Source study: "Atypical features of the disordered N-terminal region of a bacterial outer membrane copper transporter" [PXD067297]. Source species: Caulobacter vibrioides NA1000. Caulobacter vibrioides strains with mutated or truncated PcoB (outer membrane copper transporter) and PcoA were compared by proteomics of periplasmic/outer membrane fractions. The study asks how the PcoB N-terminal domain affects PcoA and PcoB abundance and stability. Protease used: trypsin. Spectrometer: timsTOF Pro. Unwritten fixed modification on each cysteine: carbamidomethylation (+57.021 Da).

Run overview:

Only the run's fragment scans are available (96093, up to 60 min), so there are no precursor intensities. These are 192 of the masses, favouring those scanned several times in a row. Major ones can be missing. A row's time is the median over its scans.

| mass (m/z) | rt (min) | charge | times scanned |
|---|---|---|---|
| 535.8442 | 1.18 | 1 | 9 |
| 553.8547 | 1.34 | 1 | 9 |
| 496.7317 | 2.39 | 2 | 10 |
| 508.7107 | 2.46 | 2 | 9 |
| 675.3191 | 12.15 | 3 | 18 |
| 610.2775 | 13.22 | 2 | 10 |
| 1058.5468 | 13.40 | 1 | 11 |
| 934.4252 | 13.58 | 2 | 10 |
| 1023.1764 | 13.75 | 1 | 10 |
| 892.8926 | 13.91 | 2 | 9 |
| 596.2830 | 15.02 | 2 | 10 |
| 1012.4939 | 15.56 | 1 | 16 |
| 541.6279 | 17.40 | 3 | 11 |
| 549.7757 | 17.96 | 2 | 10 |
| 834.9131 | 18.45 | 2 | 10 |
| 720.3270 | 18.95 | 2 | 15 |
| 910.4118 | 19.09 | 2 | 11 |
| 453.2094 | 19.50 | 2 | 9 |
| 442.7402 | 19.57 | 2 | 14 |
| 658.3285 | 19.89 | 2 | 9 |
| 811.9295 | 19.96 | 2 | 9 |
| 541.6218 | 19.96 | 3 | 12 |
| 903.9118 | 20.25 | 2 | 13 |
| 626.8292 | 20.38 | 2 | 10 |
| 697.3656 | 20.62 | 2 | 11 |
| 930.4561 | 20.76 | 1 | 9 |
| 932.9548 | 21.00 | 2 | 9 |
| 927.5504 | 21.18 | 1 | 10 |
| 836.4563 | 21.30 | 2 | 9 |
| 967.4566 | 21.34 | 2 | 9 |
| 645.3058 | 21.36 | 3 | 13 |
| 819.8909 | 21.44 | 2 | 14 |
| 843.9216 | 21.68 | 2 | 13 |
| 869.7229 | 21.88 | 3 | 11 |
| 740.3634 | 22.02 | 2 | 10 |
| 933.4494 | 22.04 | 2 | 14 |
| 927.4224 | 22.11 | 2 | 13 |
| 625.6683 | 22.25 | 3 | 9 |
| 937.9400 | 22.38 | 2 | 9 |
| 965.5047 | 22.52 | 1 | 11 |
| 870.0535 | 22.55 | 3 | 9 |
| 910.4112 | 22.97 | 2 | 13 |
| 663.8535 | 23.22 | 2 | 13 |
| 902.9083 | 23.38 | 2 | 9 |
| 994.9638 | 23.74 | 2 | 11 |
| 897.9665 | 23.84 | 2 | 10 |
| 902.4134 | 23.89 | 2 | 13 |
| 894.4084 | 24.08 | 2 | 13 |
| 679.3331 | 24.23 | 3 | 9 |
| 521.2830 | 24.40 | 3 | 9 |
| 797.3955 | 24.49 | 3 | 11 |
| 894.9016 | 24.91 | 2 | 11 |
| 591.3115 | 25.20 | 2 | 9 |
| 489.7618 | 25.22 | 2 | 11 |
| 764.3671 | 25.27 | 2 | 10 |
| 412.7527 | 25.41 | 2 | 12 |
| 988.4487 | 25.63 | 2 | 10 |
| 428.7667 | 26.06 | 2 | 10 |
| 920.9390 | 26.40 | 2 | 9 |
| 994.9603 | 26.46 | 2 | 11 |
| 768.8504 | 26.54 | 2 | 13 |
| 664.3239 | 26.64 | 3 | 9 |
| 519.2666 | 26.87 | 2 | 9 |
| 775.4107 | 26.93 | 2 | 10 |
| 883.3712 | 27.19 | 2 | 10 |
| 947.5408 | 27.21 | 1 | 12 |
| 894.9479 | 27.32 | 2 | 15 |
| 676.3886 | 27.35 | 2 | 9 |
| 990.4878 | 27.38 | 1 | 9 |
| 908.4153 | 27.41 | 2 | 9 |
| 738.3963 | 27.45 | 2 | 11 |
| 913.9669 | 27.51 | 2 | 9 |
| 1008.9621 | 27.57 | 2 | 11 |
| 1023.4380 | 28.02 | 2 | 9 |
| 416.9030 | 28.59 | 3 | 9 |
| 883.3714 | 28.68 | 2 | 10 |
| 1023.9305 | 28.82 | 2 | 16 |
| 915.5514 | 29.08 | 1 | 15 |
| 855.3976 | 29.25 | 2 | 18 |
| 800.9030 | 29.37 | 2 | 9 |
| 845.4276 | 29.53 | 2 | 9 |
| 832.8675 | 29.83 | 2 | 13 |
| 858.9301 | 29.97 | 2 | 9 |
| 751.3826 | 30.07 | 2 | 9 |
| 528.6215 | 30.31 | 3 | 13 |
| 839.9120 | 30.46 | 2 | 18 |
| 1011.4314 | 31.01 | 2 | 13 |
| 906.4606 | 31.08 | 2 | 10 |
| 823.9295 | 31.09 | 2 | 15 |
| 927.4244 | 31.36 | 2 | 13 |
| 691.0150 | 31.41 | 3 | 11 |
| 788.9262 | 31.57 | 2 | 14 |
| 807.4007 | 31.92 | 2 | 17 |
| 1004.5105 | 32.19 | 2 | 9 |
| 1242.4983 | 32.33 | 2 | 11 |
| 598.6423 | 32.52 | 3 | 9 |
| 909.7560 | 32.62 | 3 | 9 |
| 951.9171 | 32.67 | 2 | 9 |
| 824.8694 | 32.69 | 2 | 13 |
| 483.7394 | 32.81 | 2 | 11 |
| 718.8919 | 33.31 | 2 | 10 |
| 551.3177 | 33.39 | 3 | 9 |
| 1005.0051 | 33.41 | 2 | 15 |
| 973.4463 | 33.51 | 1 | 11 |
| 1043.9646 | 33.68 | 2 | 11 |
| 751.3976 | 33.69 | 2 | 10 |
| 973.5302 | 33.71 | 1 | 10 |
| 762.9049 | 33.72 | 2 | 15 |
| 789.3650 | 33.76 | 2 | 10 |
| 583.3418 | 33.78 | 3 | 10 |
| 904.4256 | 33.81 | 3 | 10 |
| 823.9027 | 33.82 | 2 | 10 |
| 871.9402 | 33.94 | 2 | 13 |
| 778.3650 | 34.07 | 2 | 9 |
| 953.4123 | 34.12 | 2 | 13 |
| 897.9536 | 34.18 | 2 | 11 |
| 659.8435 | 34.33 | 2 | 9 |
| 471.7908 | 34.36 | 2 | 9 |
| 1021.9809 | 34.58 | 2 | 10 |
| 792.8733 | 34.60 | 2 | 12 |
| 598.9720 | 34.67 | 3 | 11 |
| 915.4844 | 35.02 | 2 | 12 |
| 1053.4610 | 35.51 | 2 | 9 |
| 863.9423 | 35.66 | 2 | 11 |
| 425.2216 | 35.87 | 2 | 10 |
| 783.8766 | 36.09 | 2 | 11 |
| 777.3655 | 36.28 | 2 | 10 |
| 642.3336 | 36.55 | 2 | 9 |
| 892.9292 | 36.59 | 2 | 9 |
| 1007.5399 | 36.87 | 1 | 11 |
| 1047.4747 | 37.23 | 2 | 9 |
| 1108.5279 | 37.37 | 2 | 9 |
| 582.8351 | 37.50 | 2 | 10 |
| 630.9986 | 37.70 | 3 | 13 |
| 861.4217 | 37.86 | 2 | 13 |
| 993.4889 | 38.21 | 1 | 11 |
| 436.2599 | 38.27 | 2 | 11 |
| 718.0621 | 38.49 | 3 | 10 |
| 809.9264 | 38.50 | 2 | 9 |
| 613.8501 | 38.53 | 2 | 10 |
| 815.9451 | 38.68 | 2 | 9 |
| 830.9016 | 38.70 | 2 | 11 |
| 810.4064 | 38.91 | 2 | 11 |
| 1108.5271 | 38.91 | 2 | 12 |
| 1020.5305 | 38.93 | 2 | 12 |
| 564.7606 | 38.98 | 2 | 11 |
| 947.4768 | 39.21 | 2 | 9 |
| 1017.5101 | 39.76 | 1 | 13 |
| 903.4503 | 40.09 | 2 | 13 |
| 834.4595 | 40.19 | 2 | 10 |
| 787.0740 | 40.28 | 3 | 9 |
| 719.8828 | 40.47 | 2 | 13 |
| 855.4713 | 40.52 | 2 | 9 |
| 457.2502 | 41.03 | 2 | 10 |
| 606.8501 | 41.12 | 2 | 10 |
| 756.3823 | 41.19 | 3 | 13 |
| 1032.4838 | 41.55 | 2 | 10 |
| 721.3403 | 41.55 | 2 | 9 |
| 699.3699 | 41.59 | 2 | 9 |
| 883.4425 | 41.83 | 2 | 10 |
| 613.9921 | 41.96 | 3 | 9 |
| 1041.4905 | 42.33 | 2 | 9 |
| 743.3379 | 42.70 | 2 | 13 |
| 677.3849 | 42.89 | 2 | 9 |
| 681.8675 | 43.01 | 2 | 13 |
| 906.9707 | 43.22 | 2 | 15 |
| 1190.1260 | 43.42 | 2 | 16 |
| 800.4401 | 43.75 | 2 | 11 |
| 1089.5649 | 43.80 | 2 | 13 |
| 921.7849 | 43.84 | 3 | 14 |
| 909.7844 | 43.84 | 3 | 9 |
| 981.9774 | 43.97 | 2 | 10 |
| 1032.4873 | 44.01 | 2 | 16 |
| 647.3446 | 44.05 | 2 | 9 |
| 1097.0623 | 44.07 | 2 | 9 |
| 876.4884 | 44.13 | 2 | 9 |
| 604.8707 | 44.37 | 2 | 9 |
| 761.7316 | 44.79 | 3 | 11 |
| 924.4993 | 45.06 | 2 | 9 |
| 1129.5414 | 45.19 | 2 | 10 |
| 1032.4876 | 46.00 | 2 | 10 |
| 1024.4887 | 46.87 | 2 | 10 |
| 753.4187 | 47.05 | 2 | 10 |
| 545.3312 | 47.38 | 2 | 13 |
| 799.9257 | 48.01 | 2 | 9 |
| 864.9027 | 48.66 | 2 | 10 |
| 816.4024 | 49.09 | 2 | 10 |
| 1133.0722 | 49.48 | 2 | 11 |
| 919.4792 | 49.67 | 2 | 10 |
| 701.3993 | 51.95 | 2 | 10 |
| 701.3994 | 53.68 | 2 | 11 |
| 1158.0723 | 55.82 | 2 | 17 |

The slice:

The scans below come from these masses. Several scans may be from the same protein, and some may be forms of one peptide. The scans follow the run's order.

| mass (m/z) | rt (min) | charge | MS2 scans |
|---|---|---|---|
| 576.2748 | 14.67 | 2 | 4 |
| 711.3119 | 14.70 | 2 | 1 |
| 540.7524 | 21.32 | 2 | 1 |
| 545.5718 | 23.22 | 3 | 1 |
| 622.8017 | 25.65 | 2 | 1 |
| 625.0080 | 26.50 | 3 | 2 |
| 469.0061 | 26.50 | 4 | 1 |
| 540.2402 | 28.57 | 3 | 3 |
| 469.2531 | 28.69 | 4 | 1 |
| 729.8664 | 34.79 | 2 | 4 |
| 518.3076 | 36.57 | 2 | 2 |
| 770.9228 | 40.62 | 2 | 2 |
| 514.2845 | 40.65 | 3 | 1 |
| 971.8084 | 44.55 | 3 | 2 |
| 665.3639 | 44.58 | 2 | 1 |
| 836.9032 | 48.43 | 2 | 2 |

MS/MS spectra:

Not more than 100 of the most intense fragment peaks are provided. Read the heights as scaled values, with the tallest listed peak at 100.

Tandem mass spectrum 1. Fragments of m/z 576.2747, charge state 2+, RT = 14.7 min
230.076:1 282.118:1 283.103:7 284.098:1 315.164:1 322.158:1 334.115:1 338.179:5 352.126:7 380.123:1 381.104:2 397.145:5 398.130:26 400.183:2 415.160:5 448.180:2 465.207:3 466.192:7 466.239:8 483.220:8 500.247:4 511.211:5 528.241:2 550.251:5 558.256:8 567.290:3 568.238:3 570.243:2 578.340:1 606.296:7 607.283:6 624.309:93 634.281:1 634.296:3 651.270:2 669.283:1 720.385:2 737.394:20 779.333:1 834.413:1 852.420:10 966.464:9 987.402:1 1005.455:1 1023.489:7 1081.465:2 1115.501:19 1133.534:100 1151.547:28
Suggested sequence: QGNDIGTQYR
Est. probability: 0.99
Protein: Peptide methionine sulfoxide reductase MsrA 1 (msrA1, Q9A9I6)
Annotation:
| m/z | ion |
|---|---|
| 338.179 | y2 |
| 466.239 | y3 |
| 567.290 | y4 |
| 624.309 | y5 |
| 737.394 | y6 |
| 852.420 | y7 |
| 966.464 | y8 |
| 1023.489 | y9 |
| 415.160 | b4 |
| 528.241 | b5 |
| 606.296 | y5-H2O |
| 607.283 | y5-NH3 |
| 834.413 | y7-H2O |
| 282.118 | b3-H2O |
| 283.103 | b3-NH3 |
| 397.145 | b4-H2O |
| 398.130 | b4-NH3 |
| 511.211 | b5-NH3 |
| 568.238 | b6-NH3 |
| 669.283 | b7-NH3 |
| 500.247 | a5 |
| 1151.547 | precursor |
| 230.076 | internal ND |
| 400.183 | internal GNDI |

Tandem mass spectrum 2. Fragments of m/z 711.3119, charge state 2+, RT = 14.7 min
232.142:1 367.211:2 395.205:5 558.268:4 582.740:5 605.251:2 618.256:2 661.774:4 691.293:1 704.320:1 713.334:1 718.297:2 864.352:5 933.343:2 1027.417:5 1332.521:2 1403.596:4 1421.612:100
Suggested sequence: VSAHYCVEEDGR
Est. probability: 0.99
Protein: N-acetylmuramoyl-L-alanine amidase (CCNA_02650, A0A0H3CAA9)
Annotation:
| m/z | ion |
|---|---|
| 232.142 | y2 |
| 605.251 | y5 |
| 704.320 | y6 |
| 864.352 | y7 |
| 1027.417 | y8 |
| 582.740 | y9²⁺ |
| 618.256 | y10²⁺ |
| 661.774 | y11²⁺ |
| 395.205 | b4 |
| 558.268 | b5 |
| 718.297 | b6 |
| 367.211 | a4 |
| 1421.612 | precursor |

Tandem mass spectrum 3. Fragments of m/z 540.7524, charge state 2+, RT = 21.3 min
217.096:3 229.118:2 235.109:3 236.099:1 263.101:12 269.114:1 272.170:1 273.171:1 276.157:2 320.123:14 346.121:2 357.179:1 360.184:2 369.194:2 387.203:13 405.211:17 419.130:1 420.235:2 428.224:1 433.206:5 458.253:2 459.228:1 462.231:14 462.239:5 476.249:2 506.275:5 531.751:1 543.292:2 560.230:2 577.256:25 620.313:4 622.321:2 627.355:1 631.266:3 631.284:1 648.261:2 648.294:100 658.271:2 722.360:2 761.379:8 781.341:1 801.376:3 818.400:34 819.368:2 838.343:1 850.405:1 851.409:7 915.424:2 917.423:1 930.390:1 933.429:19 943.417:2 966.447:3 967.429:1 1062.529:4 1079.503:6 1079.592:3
Suggested sequence: FDGIADGETR
Est. probability: 0.99
Protein: N-acetylmuramoyl-L-alanine amidase (CCNA_02650, A0A0H3CAA9)
Annotation:
| m/z | ion |
|---|---|
| 405.211 | y3 |
| 462.231 | y4 |
| 577.256 | y5 |
| 648.294 | y6 |
| 761.379 | y7 |
| 818.400 | y8 |
| 933.429 | y9 |
| 263.101 | b2 |
| 320.123 | b3 |
| 433.206 | b4 |
| 387.203 | y3-H2O |
| 560.230 | y5-NH3 |
| 631.266 | y6-NH3 |
| 801.376 | y8-NH3 |
| 915.424 | y9-H2O |
| 235.109 | a2 |
| 531.751 | precursor-H2O²⁺ |
| 357.179 | internal DGIA |

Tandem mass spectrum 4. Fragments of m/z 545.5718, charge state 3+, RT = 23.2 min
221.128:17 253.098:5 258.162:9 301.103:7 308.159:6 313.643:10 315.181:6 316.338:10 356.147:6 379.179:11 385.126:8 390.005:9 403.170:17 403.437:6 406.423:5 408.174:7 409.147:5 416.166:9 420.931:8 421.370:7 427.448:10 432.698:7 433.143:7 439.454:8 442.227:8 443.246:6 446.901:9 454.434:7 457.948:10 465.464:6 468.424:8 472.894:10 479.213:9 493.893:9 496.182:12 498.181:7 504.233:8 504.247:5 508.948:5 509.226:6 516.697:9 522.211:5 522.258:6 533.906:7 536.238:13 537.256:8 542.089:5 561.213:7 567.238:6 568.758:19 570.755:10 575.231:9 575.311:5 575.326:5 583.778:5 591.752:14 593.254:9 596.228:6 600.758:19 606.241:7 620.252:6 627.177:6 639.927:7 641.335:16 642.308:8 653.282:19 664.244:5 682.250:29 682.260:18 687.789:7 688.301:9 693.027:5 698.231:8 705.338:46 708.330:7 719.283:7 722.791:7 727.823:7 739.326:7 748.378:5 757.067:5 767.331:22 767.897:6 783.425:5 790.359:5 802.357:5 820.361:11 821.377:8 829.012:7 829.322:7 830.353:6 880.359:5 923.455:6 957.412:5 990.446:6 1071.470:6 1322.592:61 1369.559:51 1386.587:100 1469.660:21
Suggested sequence: TFWENHDPTQGM[Oxidation]R
Est. probability: 0.99
Protein: Peptide methionine sulfoxide reductase MsrA 1 (msrA1, Q9A9I6)
Annotation:
| m/z | ion |
|---|---|
| 379.179 | y3 |
| 705.338 | y6 |
| 820.361 | y7 |
| 957.412 | y8 |
| 479.213 | y8²⁺ |
| 1071.470 | y9 |
| 536.238 | y9²⁺ |
| 600.758 | y10²⁺ |
| 1386.587 | y11 |
| 767.331 | y12²⁺ |
| 408.174 | b6²⁺ |
| 641.335 | y6-CH4SO |
| 688.301 | y6-NH3 |
| 802.357 | y7-H2O |
| 568.758 | y10-CH4SO²⁺ |
| 591.752 | y10-H2O²⁺ |
| 1322.592 | y11-CH4SO |
| 1369.559 | y11-NH3 |
| 1469.660 | y12-CH4SO |
| 620.252 | b10-NH3²⁺ |
| 221.128 | a2 |
| 496.182 | internal ENHD |

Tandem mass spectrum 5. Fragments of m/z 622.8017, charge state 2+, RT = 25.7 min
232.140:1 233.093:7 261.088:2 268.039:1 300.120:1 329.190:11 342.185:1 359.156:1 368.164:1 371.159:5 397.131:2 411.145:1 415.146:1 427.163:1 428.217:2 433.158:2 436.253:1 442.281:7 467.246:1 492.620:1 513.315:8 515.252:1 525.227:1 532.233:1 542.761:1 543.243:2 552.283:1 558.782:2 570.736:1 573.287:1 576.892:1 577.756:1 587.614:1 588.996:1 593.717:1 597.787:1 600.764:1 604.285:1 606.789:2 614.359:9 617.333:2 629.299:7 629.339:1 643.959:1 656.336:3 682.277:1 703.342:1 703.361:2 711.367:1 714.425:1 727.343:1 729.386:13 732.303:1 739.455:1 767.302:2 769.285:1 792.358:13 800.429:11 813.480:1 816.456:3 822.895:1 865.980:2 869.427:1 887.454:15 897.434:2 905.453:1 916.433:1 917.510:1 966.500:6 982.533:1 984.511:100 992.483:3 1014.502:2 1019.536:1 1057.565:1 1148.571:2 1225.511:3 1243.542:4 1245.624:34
Suggested sequence: EMPSADTALPGR
Est. probability: 0.99
Protein: Peptide methionine sulfoxide reductase MsrA 1 (msrA1, Q9A9I6)
Annotation:
| m/z | ion |
|---|---|
| 232.140 | y2 |
| 329.190 | y3 |
| 442.281 | y4 |
| 513.315 | y5 |
| 614.359 | y6 |
| 729.386 | y7 |
| 800.429 | y8 |
| 887.454 | y9 |
| 984.511 | y10 |
| 261.088 | b2 |
| 711.367 | y7-H2O |
| 966.500 | y10-H2O |
| 427.163 | b4-H2O |
| 233.093 | a2 |
| 359.156 | internal ADTA |
| 543.243 | internal PSADTA |

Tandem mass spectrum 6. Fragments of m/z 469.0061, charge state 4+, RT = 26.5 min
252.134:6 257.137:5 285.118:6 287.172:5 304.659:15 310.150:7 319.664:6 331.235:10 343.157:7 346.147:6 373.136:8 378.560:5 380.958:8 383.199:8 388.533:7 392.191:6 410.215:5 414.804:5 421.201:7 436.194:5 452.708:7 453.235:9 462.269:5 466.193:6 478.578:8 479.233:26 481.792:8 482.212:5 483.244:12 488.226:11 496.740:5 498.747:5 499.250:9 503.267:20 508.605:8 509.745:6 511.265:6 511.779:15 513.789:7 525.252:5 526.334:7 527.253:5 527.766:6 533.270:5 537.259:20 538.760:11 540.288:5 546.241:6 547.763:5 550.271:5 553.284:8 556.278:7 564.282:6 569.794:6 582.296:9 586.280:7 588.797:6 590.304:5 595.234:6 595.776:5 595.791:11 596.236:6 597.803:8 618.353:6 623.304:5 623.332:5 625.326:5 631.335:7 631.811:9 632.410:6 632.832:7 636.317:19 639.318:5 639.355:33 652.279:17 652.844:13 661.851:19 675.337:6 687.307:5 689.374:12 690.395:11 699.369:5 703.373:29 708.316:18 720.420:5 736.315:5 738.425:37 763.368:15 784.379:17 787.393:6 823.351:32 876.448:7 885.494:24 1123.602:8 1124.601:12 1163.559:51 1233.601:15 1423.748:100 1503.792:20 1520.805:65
Suggested sequence: AAPIPTAQTHFVNGHALK
Est. probability: 0.99
Protein: Peptide methionine sulfoxide reductase MsrA 1 (msrA1, Q9A9I6)
Annotation:
| m/z | ion |
|---|---|
| 331.235 | y3 |
| 639.355 | y6 |
| 738.425 | y7 |
| 885.494 | y8 |
| 511.779 | y9²⁺ |
| 1123.602 | y10 |
| 661.851 | y12²⁺ |
| 1423.748 | y13 |
| 1520.805 | y14 |
| 703.373 | b14²⁺ |
| 503.267 | y9-NH3²⁺ |
| 652.844 | y12-H2O²⁺ |
| 1503.792 | y14-NH3 |
| 499.250 | internal PTAQT |

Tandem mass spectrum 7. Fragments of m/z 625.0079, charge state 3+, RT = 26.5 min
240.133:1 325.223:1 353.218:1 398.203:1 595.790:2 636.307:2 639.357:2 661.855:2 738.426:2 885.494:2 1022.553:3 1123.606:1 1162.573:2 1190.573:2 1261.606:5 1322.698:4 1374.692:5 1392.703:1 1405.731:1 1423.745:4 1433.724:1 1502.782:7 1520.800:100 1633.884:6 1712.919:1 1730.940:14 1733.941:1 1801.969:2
Same neutral mass as scan 6, at another charge and at about the same time. Recurring here: that scan's y6, y7, y8, y10, y12²⁺, y13 and y14.
Suggested sequence: AAPIPTAQTHFVNGHALK
Est. probability: 0.99
Protein: Peptide methionine sulfoxide reductase MsrA 1 (msrA1, Q9A9I6)
Annotation:
| m/z | ion |
|---|---|
| 639.357 | y6 |
| 738.426 | y7 |
| 885.494 | y8 |
| 1022.553 | y9 |
| 1123.606 | y10 |
| 1322.698 | y12 |
| 661.855 | y12²⁺ |
| 1423.745 | y13 |
| 1520.800 | y14 |
| 1633.884 | y15 |
| 1730.940 | y16 |
| 1801.969 | y17 |
| 240.133 | b3 |
| 353.218 | b4 |
| 1405.731 | b14 |
| 1502.782 | y14-H2O |
| 1712.919 | y16-H2O |
| 325.223 | a4 |
| 398.203 | internal PTAQ |
| 636.307 | internal PTAQTH |

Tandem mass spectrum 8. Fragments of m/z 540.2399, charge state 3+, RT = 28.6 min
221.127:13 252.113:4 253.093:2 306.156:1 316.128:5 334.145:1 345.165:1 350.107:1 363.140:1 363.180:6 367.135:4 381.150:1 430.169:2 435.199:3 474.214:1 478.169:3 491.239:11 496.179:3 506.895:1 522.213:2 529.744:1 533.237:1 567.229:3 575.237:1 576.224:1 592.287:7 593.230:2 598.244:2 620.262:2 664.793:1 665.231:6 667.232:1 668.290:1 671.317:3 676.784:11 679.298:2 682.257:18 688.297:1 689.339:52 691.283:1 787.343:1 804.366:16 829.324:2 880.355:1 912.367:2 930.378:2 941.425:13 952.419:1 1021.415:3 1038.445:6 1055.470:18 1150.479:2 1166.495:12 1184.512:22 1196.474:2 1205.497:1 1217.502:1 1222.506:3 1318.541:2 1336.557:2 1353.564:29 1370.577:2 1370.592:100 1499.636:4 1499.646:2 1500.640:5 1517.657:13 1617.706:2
Compared with scan 4, the neutral mass is about 16.00 Da lighter. Moved by the same mass: scan 4's y3 to 363.180, y6 to 689.339, y7 to 804.366, y8 to 941.425, y9 to 1055.470.
Suggested sequence: TFWENHDPTQGMR
Est. probability: 0.99
Protein: Peptide methionine sulfoxide reductase MsrA 1 (msrA1, Q9A9I6)
Annotation:
| m/z | ion |
|---|---|
| 306.156 | y2 |
| 363.180 | y3 |
| 491.239 | y4 |
| 592.287 | y5 |
| 689.339 | y6 |
| 804.366 | y7 |
| 941.425 | y8 |
| 1055.470 | y9 |
| 1184.512 | y10 |
| 1370.592 | y11 |
| 1517.657 | y12 |
| 435.199 | b3 |
| 930.378 | b7 |
| 474.214 | y4-NH3 |
| 787.343 | y7-NH3 |
| 1038.445 | y9-NH3 |
| 1166.495 | y10-H2O |
| 1353.564 | y11-NH3 |
| 1499.646 | y12-H2O |
| 1500.640 | y12-NH3 |
| 912.367 | b7-H2O |
| 620.262 | b10-NH3²⁺ |
| 221.127 | a2 |
| 253.093 | internal HD |
| 316.128 | internal WE |
| 363.140 | internal ENH-H2O |
| 367.135 | internal NHD |
| 381.150 | internal ENH |
| 430.169 | internal WEN |
| 496.179 | internal ENHD |
| 567.229 | internal WENH |

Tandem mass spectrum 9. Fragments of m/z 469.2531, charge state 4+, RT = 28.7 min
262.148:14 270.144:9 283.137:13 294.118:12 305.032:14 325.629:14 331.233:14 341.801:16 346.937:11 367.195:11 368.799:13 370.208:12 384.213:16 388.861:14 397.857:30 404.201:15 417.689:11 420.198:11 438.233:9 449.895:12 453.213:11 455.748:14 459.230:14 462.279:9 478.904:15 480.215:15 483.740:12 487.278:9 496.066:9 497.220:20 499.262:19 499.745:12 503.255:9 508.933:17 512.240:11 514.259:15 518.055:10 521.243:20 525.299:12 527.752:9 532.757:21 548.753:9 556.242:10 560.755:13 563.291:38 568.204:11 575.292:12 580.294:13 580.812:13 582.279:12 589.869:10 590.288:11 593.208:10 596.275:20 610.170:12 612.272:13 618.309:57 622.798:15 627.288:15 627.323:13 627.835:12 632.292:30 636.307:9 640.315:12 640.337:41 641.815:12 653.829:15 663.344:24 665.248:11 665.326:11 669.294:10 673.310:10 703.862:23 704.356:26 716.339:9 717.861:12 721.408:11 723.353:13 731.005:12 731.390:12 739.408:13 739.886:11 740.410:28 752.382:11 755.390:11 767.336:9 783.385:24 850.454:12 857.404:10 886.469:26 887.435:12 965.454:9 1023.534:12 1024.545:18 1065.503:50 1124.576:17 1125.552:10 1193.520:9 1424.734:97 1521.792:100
Compared with scan 7, this peptide measures about 0.98 Da heavier. Moved by the same mass: that scan's y6 to 640.337, y7 to 739.408, y8 to 886.469, y9 to 1023.534, y10 to 1124.576.
Suggested sequence: AAPIPTAQTHFVN[Deamidated]GHALK
Est. probability: 0.95
Protein: Peptide methionine sulfoxide reductase MsrA 1 (msrA1, Q9A9I6)
Annotation:
| m/z | ion |
|---|---|
| 331.233 | y3 |
| 640.337 | y6 |
| 739.408 | y7 |
| 370.208 | y7²⁺ |
| 886.469 | y8 |
| 1023.534 | y9 |
| 1124.576 | y10 |
| 1424.734 | y13 |
| 1521.792 | y14 |
| 703.862 | b14²⁺ |
| 618.309 | y11-NH3²⁺ |
| 653.829 | y12-NH3²⁺ |
| 704.356 | y13-NH3²⁺ |
| 752.382 | y14-H2O²⁺ |
| 270.144 | internal PTA |
| 636.307 | internal PTAQTH |

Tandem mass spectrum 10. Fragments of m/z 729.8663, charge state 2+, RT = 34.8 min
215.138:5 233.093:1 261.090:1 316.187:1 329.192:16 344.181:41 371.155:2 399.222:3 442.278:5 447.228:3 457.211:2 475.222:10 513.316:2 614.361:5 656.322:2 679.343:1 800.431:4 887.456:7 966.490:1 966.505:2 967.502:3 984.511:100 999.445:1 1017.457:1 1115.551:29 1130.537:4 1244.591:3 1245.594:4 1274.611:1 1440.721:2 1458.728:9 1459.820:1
Compared with scan 5, the neutral mass is about 214.13 Da heavier. Shared peaks include scan 5's y3, y4, y5, y6, y8, y9 and y10. Shifted by that mass: scan 5's b2 to 475.222 (b4 here).
Suggested sequence: TLEMPSADTALPGR
Est. probability: 0.99
Protein: Peptide methionine sulfoxide reductase MsrA 1 (msrA1, Q9A9I6)
Annotation:
| m/z | ion |
|---|---|
| 329.192 | y3 |
| 442.278 | y4 |
| 513.316 | y5 |
| 614.361 | y6 |
| 800.431 | y8 |
| 887.456 | y9 |
| 984.511 | y10 |
| 1115.551 | y11 |
| 1244.591 | y12 |
| 679.343 | y13²⁺ |
| 215.138 | b2 |
| 344.181 | b3 |
| 475.222 | b4 |
| 1017.457 | b10 |
| 1130.537 | b11 |
| 966.505 | y10-H2O |
| 457.211 | b4-H2O |
| 999.445 | b10-H2O |
| 316.187 | a3 |
| 447.228 | a4 |
| 1458.728 | precursor |
| 233.093 | internal EM-CO |
| 261.090 | internal EM |
| 371.155 | internal PSAD |
| 967.502 | y10-H2O+i |
| 1245.594 | y12+i |

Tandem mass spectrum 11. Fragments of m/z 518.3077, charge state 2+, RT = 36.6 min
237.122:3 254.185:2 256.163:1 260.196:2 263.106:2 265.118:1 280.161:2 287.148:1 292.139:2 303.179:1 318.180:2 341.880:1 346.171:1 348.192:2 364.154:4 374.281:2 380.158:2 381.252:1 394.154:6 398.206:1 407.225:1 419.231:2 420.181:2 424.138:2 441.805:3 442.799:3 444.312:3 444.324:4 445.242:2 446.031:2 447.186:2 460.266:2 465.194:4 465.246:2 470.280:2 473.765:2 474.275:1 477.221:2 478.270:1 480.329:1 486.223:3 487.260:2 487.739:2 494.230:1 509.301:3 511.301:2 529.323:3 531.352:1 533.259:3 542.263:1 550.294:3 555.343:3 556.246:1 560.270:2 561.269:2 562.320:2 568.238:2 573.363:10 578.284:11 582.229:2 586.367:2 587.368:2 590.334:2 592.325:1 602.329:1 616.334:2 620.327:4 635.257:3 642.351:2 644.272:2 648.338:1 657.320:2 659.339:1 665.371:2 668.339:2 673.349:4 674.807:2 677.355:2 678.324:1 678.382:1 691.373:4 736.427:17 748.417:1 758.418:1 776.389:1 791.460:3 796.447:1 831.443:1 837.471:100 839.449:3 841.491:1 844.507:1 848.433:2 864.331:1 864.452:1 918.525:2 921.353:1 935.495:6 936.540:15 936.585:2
Suggested sequence: VVTYEALLK
Est. probability: 0.99
Protein: Peptide methionine sulfoxide reductase MsrA 1 (msrA1, Q9A9I6)
Annotation:
| m/z | ion |
|---|---|
| 260.196 | y2 |
| 444.324 | y4 |
| 573.363 | y5 |
| 736.427 | y6 |
| 837.471 | y7 |
| 936.540 | y8 |
| 555.343 | y5-H2O |
| 918.525 | y8-H2O |
| 460.266 | y8-NH3²⁺ |
| 445.242 | b4-H2O |
| 758.418 | b7-H2O |
| 509.301 | precursor-H2O²⁺ |
| 237.122 | internal TY-CO |
| 265.118 | internal TY |
| 364.154 | internal YEA |

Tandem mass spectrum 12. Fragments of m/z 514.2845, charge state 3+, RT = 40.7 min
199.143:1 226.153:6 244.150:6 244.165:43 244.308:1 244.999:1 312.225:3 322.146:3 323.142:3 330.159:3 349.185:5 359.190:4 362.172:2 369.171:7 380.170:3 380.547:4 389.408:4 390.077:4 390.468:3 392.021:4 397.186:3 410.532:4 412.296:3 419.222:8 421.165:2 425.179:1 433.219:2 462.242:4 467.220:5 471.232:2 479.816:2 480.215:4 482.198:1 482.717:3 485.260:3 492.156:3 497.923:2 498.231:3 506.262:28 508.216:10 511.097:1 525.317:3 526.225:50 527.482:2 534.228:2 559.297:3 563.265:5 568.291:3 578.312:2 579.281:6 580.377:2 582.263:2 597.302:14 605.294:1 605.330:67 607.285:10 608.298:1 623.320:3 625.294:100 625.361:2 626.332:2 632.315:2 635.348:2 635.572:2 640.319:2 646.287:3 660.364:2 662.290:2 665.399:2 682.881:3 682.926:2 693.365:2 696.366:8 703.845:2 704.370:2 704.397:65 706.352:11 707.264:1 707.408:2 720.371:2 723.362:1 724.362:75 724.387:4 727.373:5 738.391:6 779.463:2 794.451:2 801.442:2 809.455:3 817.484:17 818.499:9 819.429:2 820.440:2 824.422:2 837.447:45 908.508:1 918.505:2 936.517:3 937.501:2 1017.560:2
Suggested sequence: TGHTEVVLVVFDPK
Est. probability: 0.99
Protein: Peptide methionine sulfoxide reductase MsrA 1 (msrA1, Q9A9I6)
Annotation:
| m/z | ion |
|---|---|
| 244.165 | y2 |
| 359.190 | y3 |
| 506.262 | y4 |
| 605.330 | y5 |
| 704.397 | y6 |
| 817.484 | y7 |
| 397.186 | b4 |
| 526.225 | b5 |
| 625.294 | b6 |
| 724.362 | b7 |
| 837.447 | b8 |
| 419.222 | b8²⁺ |
| 936.517 | b9 |
| 682.881 | y12-H2O²⁺ |
| 508.216 | b5-H2O |
| 607.285 | b6-H2O |
| 706.352 | b7-H2O |
| 819.429 | b8-H2O |
| 918.505 | b9-H2O |
| 498.231 | a5 |
| 597.302 | a6 |
| 696.366 | a7 |
| 809.455 | a8 |
| 199.143 | internal VV |
| 362.172 | internal VFD |
| 425.179 | internal GHTE |

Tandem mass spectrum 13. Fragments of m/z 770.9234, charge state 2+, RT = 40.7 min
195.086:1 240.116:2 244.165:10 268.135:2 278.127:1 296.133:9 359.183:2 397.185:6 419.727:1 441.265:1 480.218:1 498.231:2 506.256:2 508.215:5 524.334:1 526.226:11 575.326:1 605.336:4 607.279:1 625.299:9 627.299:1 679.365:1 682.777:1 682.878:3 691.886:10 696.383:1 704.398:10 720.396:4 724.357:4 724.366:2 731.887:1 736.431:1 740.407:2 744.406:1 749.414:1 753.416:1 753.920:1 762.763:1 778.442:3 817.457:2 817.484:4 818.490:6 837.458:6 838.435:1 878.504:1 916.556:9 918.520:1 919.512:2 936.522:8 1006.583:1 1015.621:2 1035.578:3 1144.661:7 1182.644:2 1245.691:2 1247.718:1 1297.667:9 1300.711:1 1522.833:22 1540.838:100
Same neutral mass as scan 12, in a different charge state and at about the same time. The peaks in common include scan 12's b7, b8, b9, y2, y4, y5, y6 and y7.
Suggested sequence: TGHTEVVLVVFDPK
Est. probability: 0.99
Protein: Peptide methionine sulfoxide reductase MsrA 1 (msrA1, Q9A9I6)
Annotation:
| m/z | ion |
|---|---|
| 244.165 | y2 |
| 506.256 | y4 |
| 605.336 | y5 |
| 704.398 | y6 |
| 817.484 | y7 |
| 916.556 | y8 |
| 1015.621 | y9 |
| 1144.661 | y10 |
| 1245.691 | y11 |
| 691.886 | y12²⁺ |
| 720.396 | y13²⁺ |
| 296.133 | b3 |
| 397.185 | b4 |
| 526.226 | b5 |
| 625.299 | b6 |
| 724.366 | b7 |
| 837.458 | b8 |
| 936.522 | b9 |
| 1035.578 | b10 |
| 1182.644 | b11 |
| 1297.667 | b12 |
| 682.878 | y12-H2O²⁺ |
| 278.127 | b3-H2O |
| 508.215 | b5-H2O |
| 607.279 | b6-H2O |
| 918.520 | b9-H2O |
| 268.135 | a3 |
| 498.231 | a5 |
| 1540.838 | precursor |
| 195.086 | internal GH |

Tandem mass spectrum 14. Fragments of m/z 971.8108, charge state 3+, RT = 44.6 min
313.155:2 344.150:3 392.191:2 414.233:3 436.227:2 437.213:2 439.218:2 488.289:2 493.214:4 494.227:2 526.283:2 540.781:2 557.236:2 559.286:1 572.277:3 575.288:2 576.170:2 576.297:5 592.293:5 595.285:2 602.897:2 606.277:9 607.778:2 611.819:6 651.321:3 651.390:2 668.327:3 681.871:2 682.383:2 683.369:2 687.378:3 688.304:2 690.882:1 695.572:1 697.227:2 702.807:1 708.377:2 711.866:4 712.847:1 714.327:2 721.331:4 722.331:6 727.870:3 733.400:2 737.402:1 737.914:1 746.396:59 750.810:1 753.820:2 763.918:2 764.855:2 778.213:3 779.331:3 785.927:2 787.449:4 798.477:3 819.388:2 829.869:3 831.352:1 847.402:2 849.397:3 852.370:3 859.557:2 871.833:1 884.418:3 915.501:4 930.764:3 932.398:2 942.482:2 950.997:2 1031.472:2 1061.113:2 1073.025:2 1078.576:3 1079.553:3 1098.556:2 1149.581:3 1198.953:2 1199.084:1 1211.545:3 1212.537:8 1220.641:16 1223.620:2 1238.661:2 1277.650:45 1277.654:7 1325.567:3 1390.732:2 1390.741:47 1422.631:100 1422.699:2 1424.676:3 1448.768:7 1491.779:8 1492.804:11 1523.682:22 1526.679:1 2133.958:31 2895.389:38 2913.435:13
Suggested sequence: VPGVYVTAAGYAAGITPNPTYEEVCTGR
Est. probability: 0.90
Protein: Peptide methionine sulfoxide reductase MsrA 1 (msrA1, Q9A9I6)
Annotation:
| m/z | ion |
|---|---|
| 493.214 | y4 |
| 592.293 | y5 |
| 721.331 | y6 |
| 1211.545 | y10 |
| 606.277 | y10²⁺ |
| 1325.567 | y11 |
| 1422.631 | y12 |
| 1523.682 | y13 |
| 847.402 | y15²⁺ |
| 787.449 | b8 |
| 915.501 | b10 |
| 1078.576 | b11 |
| 1149.581 | b12 |
| 1220.641 | b13 |
| 1277.654 | b14 |
| 1390.741 | b15 |
| 1491.779 | b16 |
| 702.807 | y12-H2O²⁺ |
| 753.820 | y13-NH3²⁺ |
| 2913.435 | precursor |

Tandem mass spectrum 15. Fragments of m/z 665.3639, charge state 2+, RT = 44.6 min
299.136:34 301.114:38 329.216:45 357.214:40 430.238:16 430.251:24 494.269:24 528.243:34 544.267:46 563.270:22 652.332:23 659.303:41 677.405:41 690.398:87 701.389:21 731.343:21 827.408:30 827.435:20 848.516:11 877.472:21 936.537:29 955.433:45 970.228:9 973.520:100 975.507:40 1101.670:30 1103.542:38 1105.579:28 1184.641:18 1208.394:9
Suggested sequence: KIDPGELFPWK
Est. probability: 0.90
Protein: N-acetylmuramoyl-L-alanine amidase (CCNA_02650, A0A0H3CAA9)
Annotation:
| m/z | ion |
|---|---|
| 430.251 | y3 |
| 690.398 | y5 |
| 973.520 | y8 |
| 357.214 | b3 |
| 494.269 | b5-NH3 |
| 329.216 | a3 |

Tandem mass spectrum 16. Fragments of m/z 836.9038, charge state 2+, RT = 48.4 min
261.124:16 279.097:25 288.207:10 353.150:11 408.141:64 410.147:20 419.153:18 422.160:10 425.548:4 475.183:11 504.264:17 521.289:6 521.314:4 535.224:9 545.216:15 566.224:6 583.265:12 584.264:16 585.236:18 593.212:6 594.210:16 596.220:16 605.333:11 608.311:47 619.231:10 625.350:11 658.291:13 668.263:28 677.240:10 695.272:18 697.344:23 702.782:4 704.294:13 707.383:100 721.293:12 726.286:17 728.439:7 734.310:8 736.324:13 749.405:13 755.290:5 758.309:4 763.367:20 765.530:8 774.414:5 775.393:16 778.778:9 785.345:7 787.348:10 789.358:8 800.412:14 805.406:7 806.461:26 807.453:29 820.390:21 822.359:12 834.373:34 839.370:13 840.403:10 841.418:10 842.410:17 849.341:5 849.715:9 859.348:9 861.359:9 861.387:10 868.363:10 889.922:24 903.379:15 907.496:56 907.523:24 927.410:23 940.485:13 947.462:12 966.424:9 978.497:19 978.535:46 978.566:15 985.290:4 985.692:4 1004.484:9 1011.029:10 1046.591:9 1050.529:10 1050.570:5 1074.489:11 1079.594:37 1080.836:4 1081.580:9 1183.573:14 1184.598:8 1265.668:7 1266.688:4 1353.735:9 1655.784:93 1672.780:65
Suggested sequence: YDEWTATVVSAFQR
Est. probability: 0.99
Protein: N-acetylmuramoyl-L-alanine amidase (CCNA_02650, A0A0H3CAA9)
Annotation:
| m/z | ion |
|---|---|
| 521.289 | y4 |
| 608.311 | y5 |
| 707.383 | y6 |
| 806.461 | y7 |
| 907.496 | y8 |
| 978.535 | y9 |
| 1079.594 | y10 |
| 1265.668 | y11 |
| 279.097 | b2 |
| 408.141 | b3 |
| 594.210 | b4 |
| 695.272 | b5 |
| 966.424 | b8 |
| 504.264 | y4-NH3 |
| 849.341 | b7-H2O |
| 566.224 | a4 |

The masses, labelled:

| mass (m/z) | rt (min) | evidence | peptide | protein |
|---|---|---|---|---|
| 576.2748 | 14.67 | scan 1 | QGNDIGTQYR | msrA1 |
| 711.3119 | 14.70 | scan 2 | VSAHYCVEEDGR | N-acetylmuramoyl-L-alanine amidase (A0A0H3CAA9) |
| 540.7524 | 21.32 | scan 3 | FDGIADGETR | N-acetylmuramoyl-L-alanine amidase (A0A0H3CAA9) |
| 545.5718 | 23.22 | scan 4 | TFWENHDPTQGM[Oxidation]R | msrA1 |
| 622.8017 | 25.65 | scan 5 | EMPSADTALPGR | msrA1 |
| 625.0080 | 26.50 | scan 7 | AAPIPTAQTHFVNGHALK | msrA1 |
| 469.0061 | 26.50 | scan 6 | AAPIPTAQTHFVNGHALK | msrA1 |
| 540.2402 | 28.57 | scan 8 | TFWENHDPTQGMR | msrA1 |
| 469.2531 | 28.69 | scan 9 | AAPIPTAQTHFVN[Deamidated]GHALK | msrA1 |
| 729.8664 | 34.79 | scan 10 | TLEMPSADTALPGR | msrA1 |
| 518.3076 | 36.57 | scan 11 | VVTYEALLK | msrA1 |
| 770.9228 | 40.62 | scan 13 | TGHTEVVLVVFDPK | msrA1 |
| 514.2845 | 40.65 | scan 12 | TGHTEVVLVVFDPK | msrA1 |
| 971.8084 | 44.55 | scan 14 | VPGVYVTAAGYAAGITPNPTYEEVCTGR | msrA1 |
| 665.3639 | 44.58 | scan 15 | KIDPGELFPWK | N-acetylmuramoyl-L-alanine amidase (A0A0H3CAA9) |
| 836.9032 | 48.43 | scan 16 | YDEWTATVVSAFQR | N-acetylmuramoyl-L-alanine amidase (A0A0H3CAA9) |

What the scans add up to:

- Scans 1, 4, 5, 6, 7, 8, 9, 10, 11, 12, 13 and 14: 8 peptides of Peptide methionine sulfoxide reductase MsrA 1 (msrA1, Q9A9I6). These scans cover residues 7-38 and 65-138 of its 217 residues.
- Scans 2, 3, 15 and 16: 4 peptides of N-acetylmuramoyl-L-alanine amidase (CCNA_02650, A0A0H3CAA9). These scans cover residues 47-58, 141-151, 201-214 and 221-230 of its 242 residues.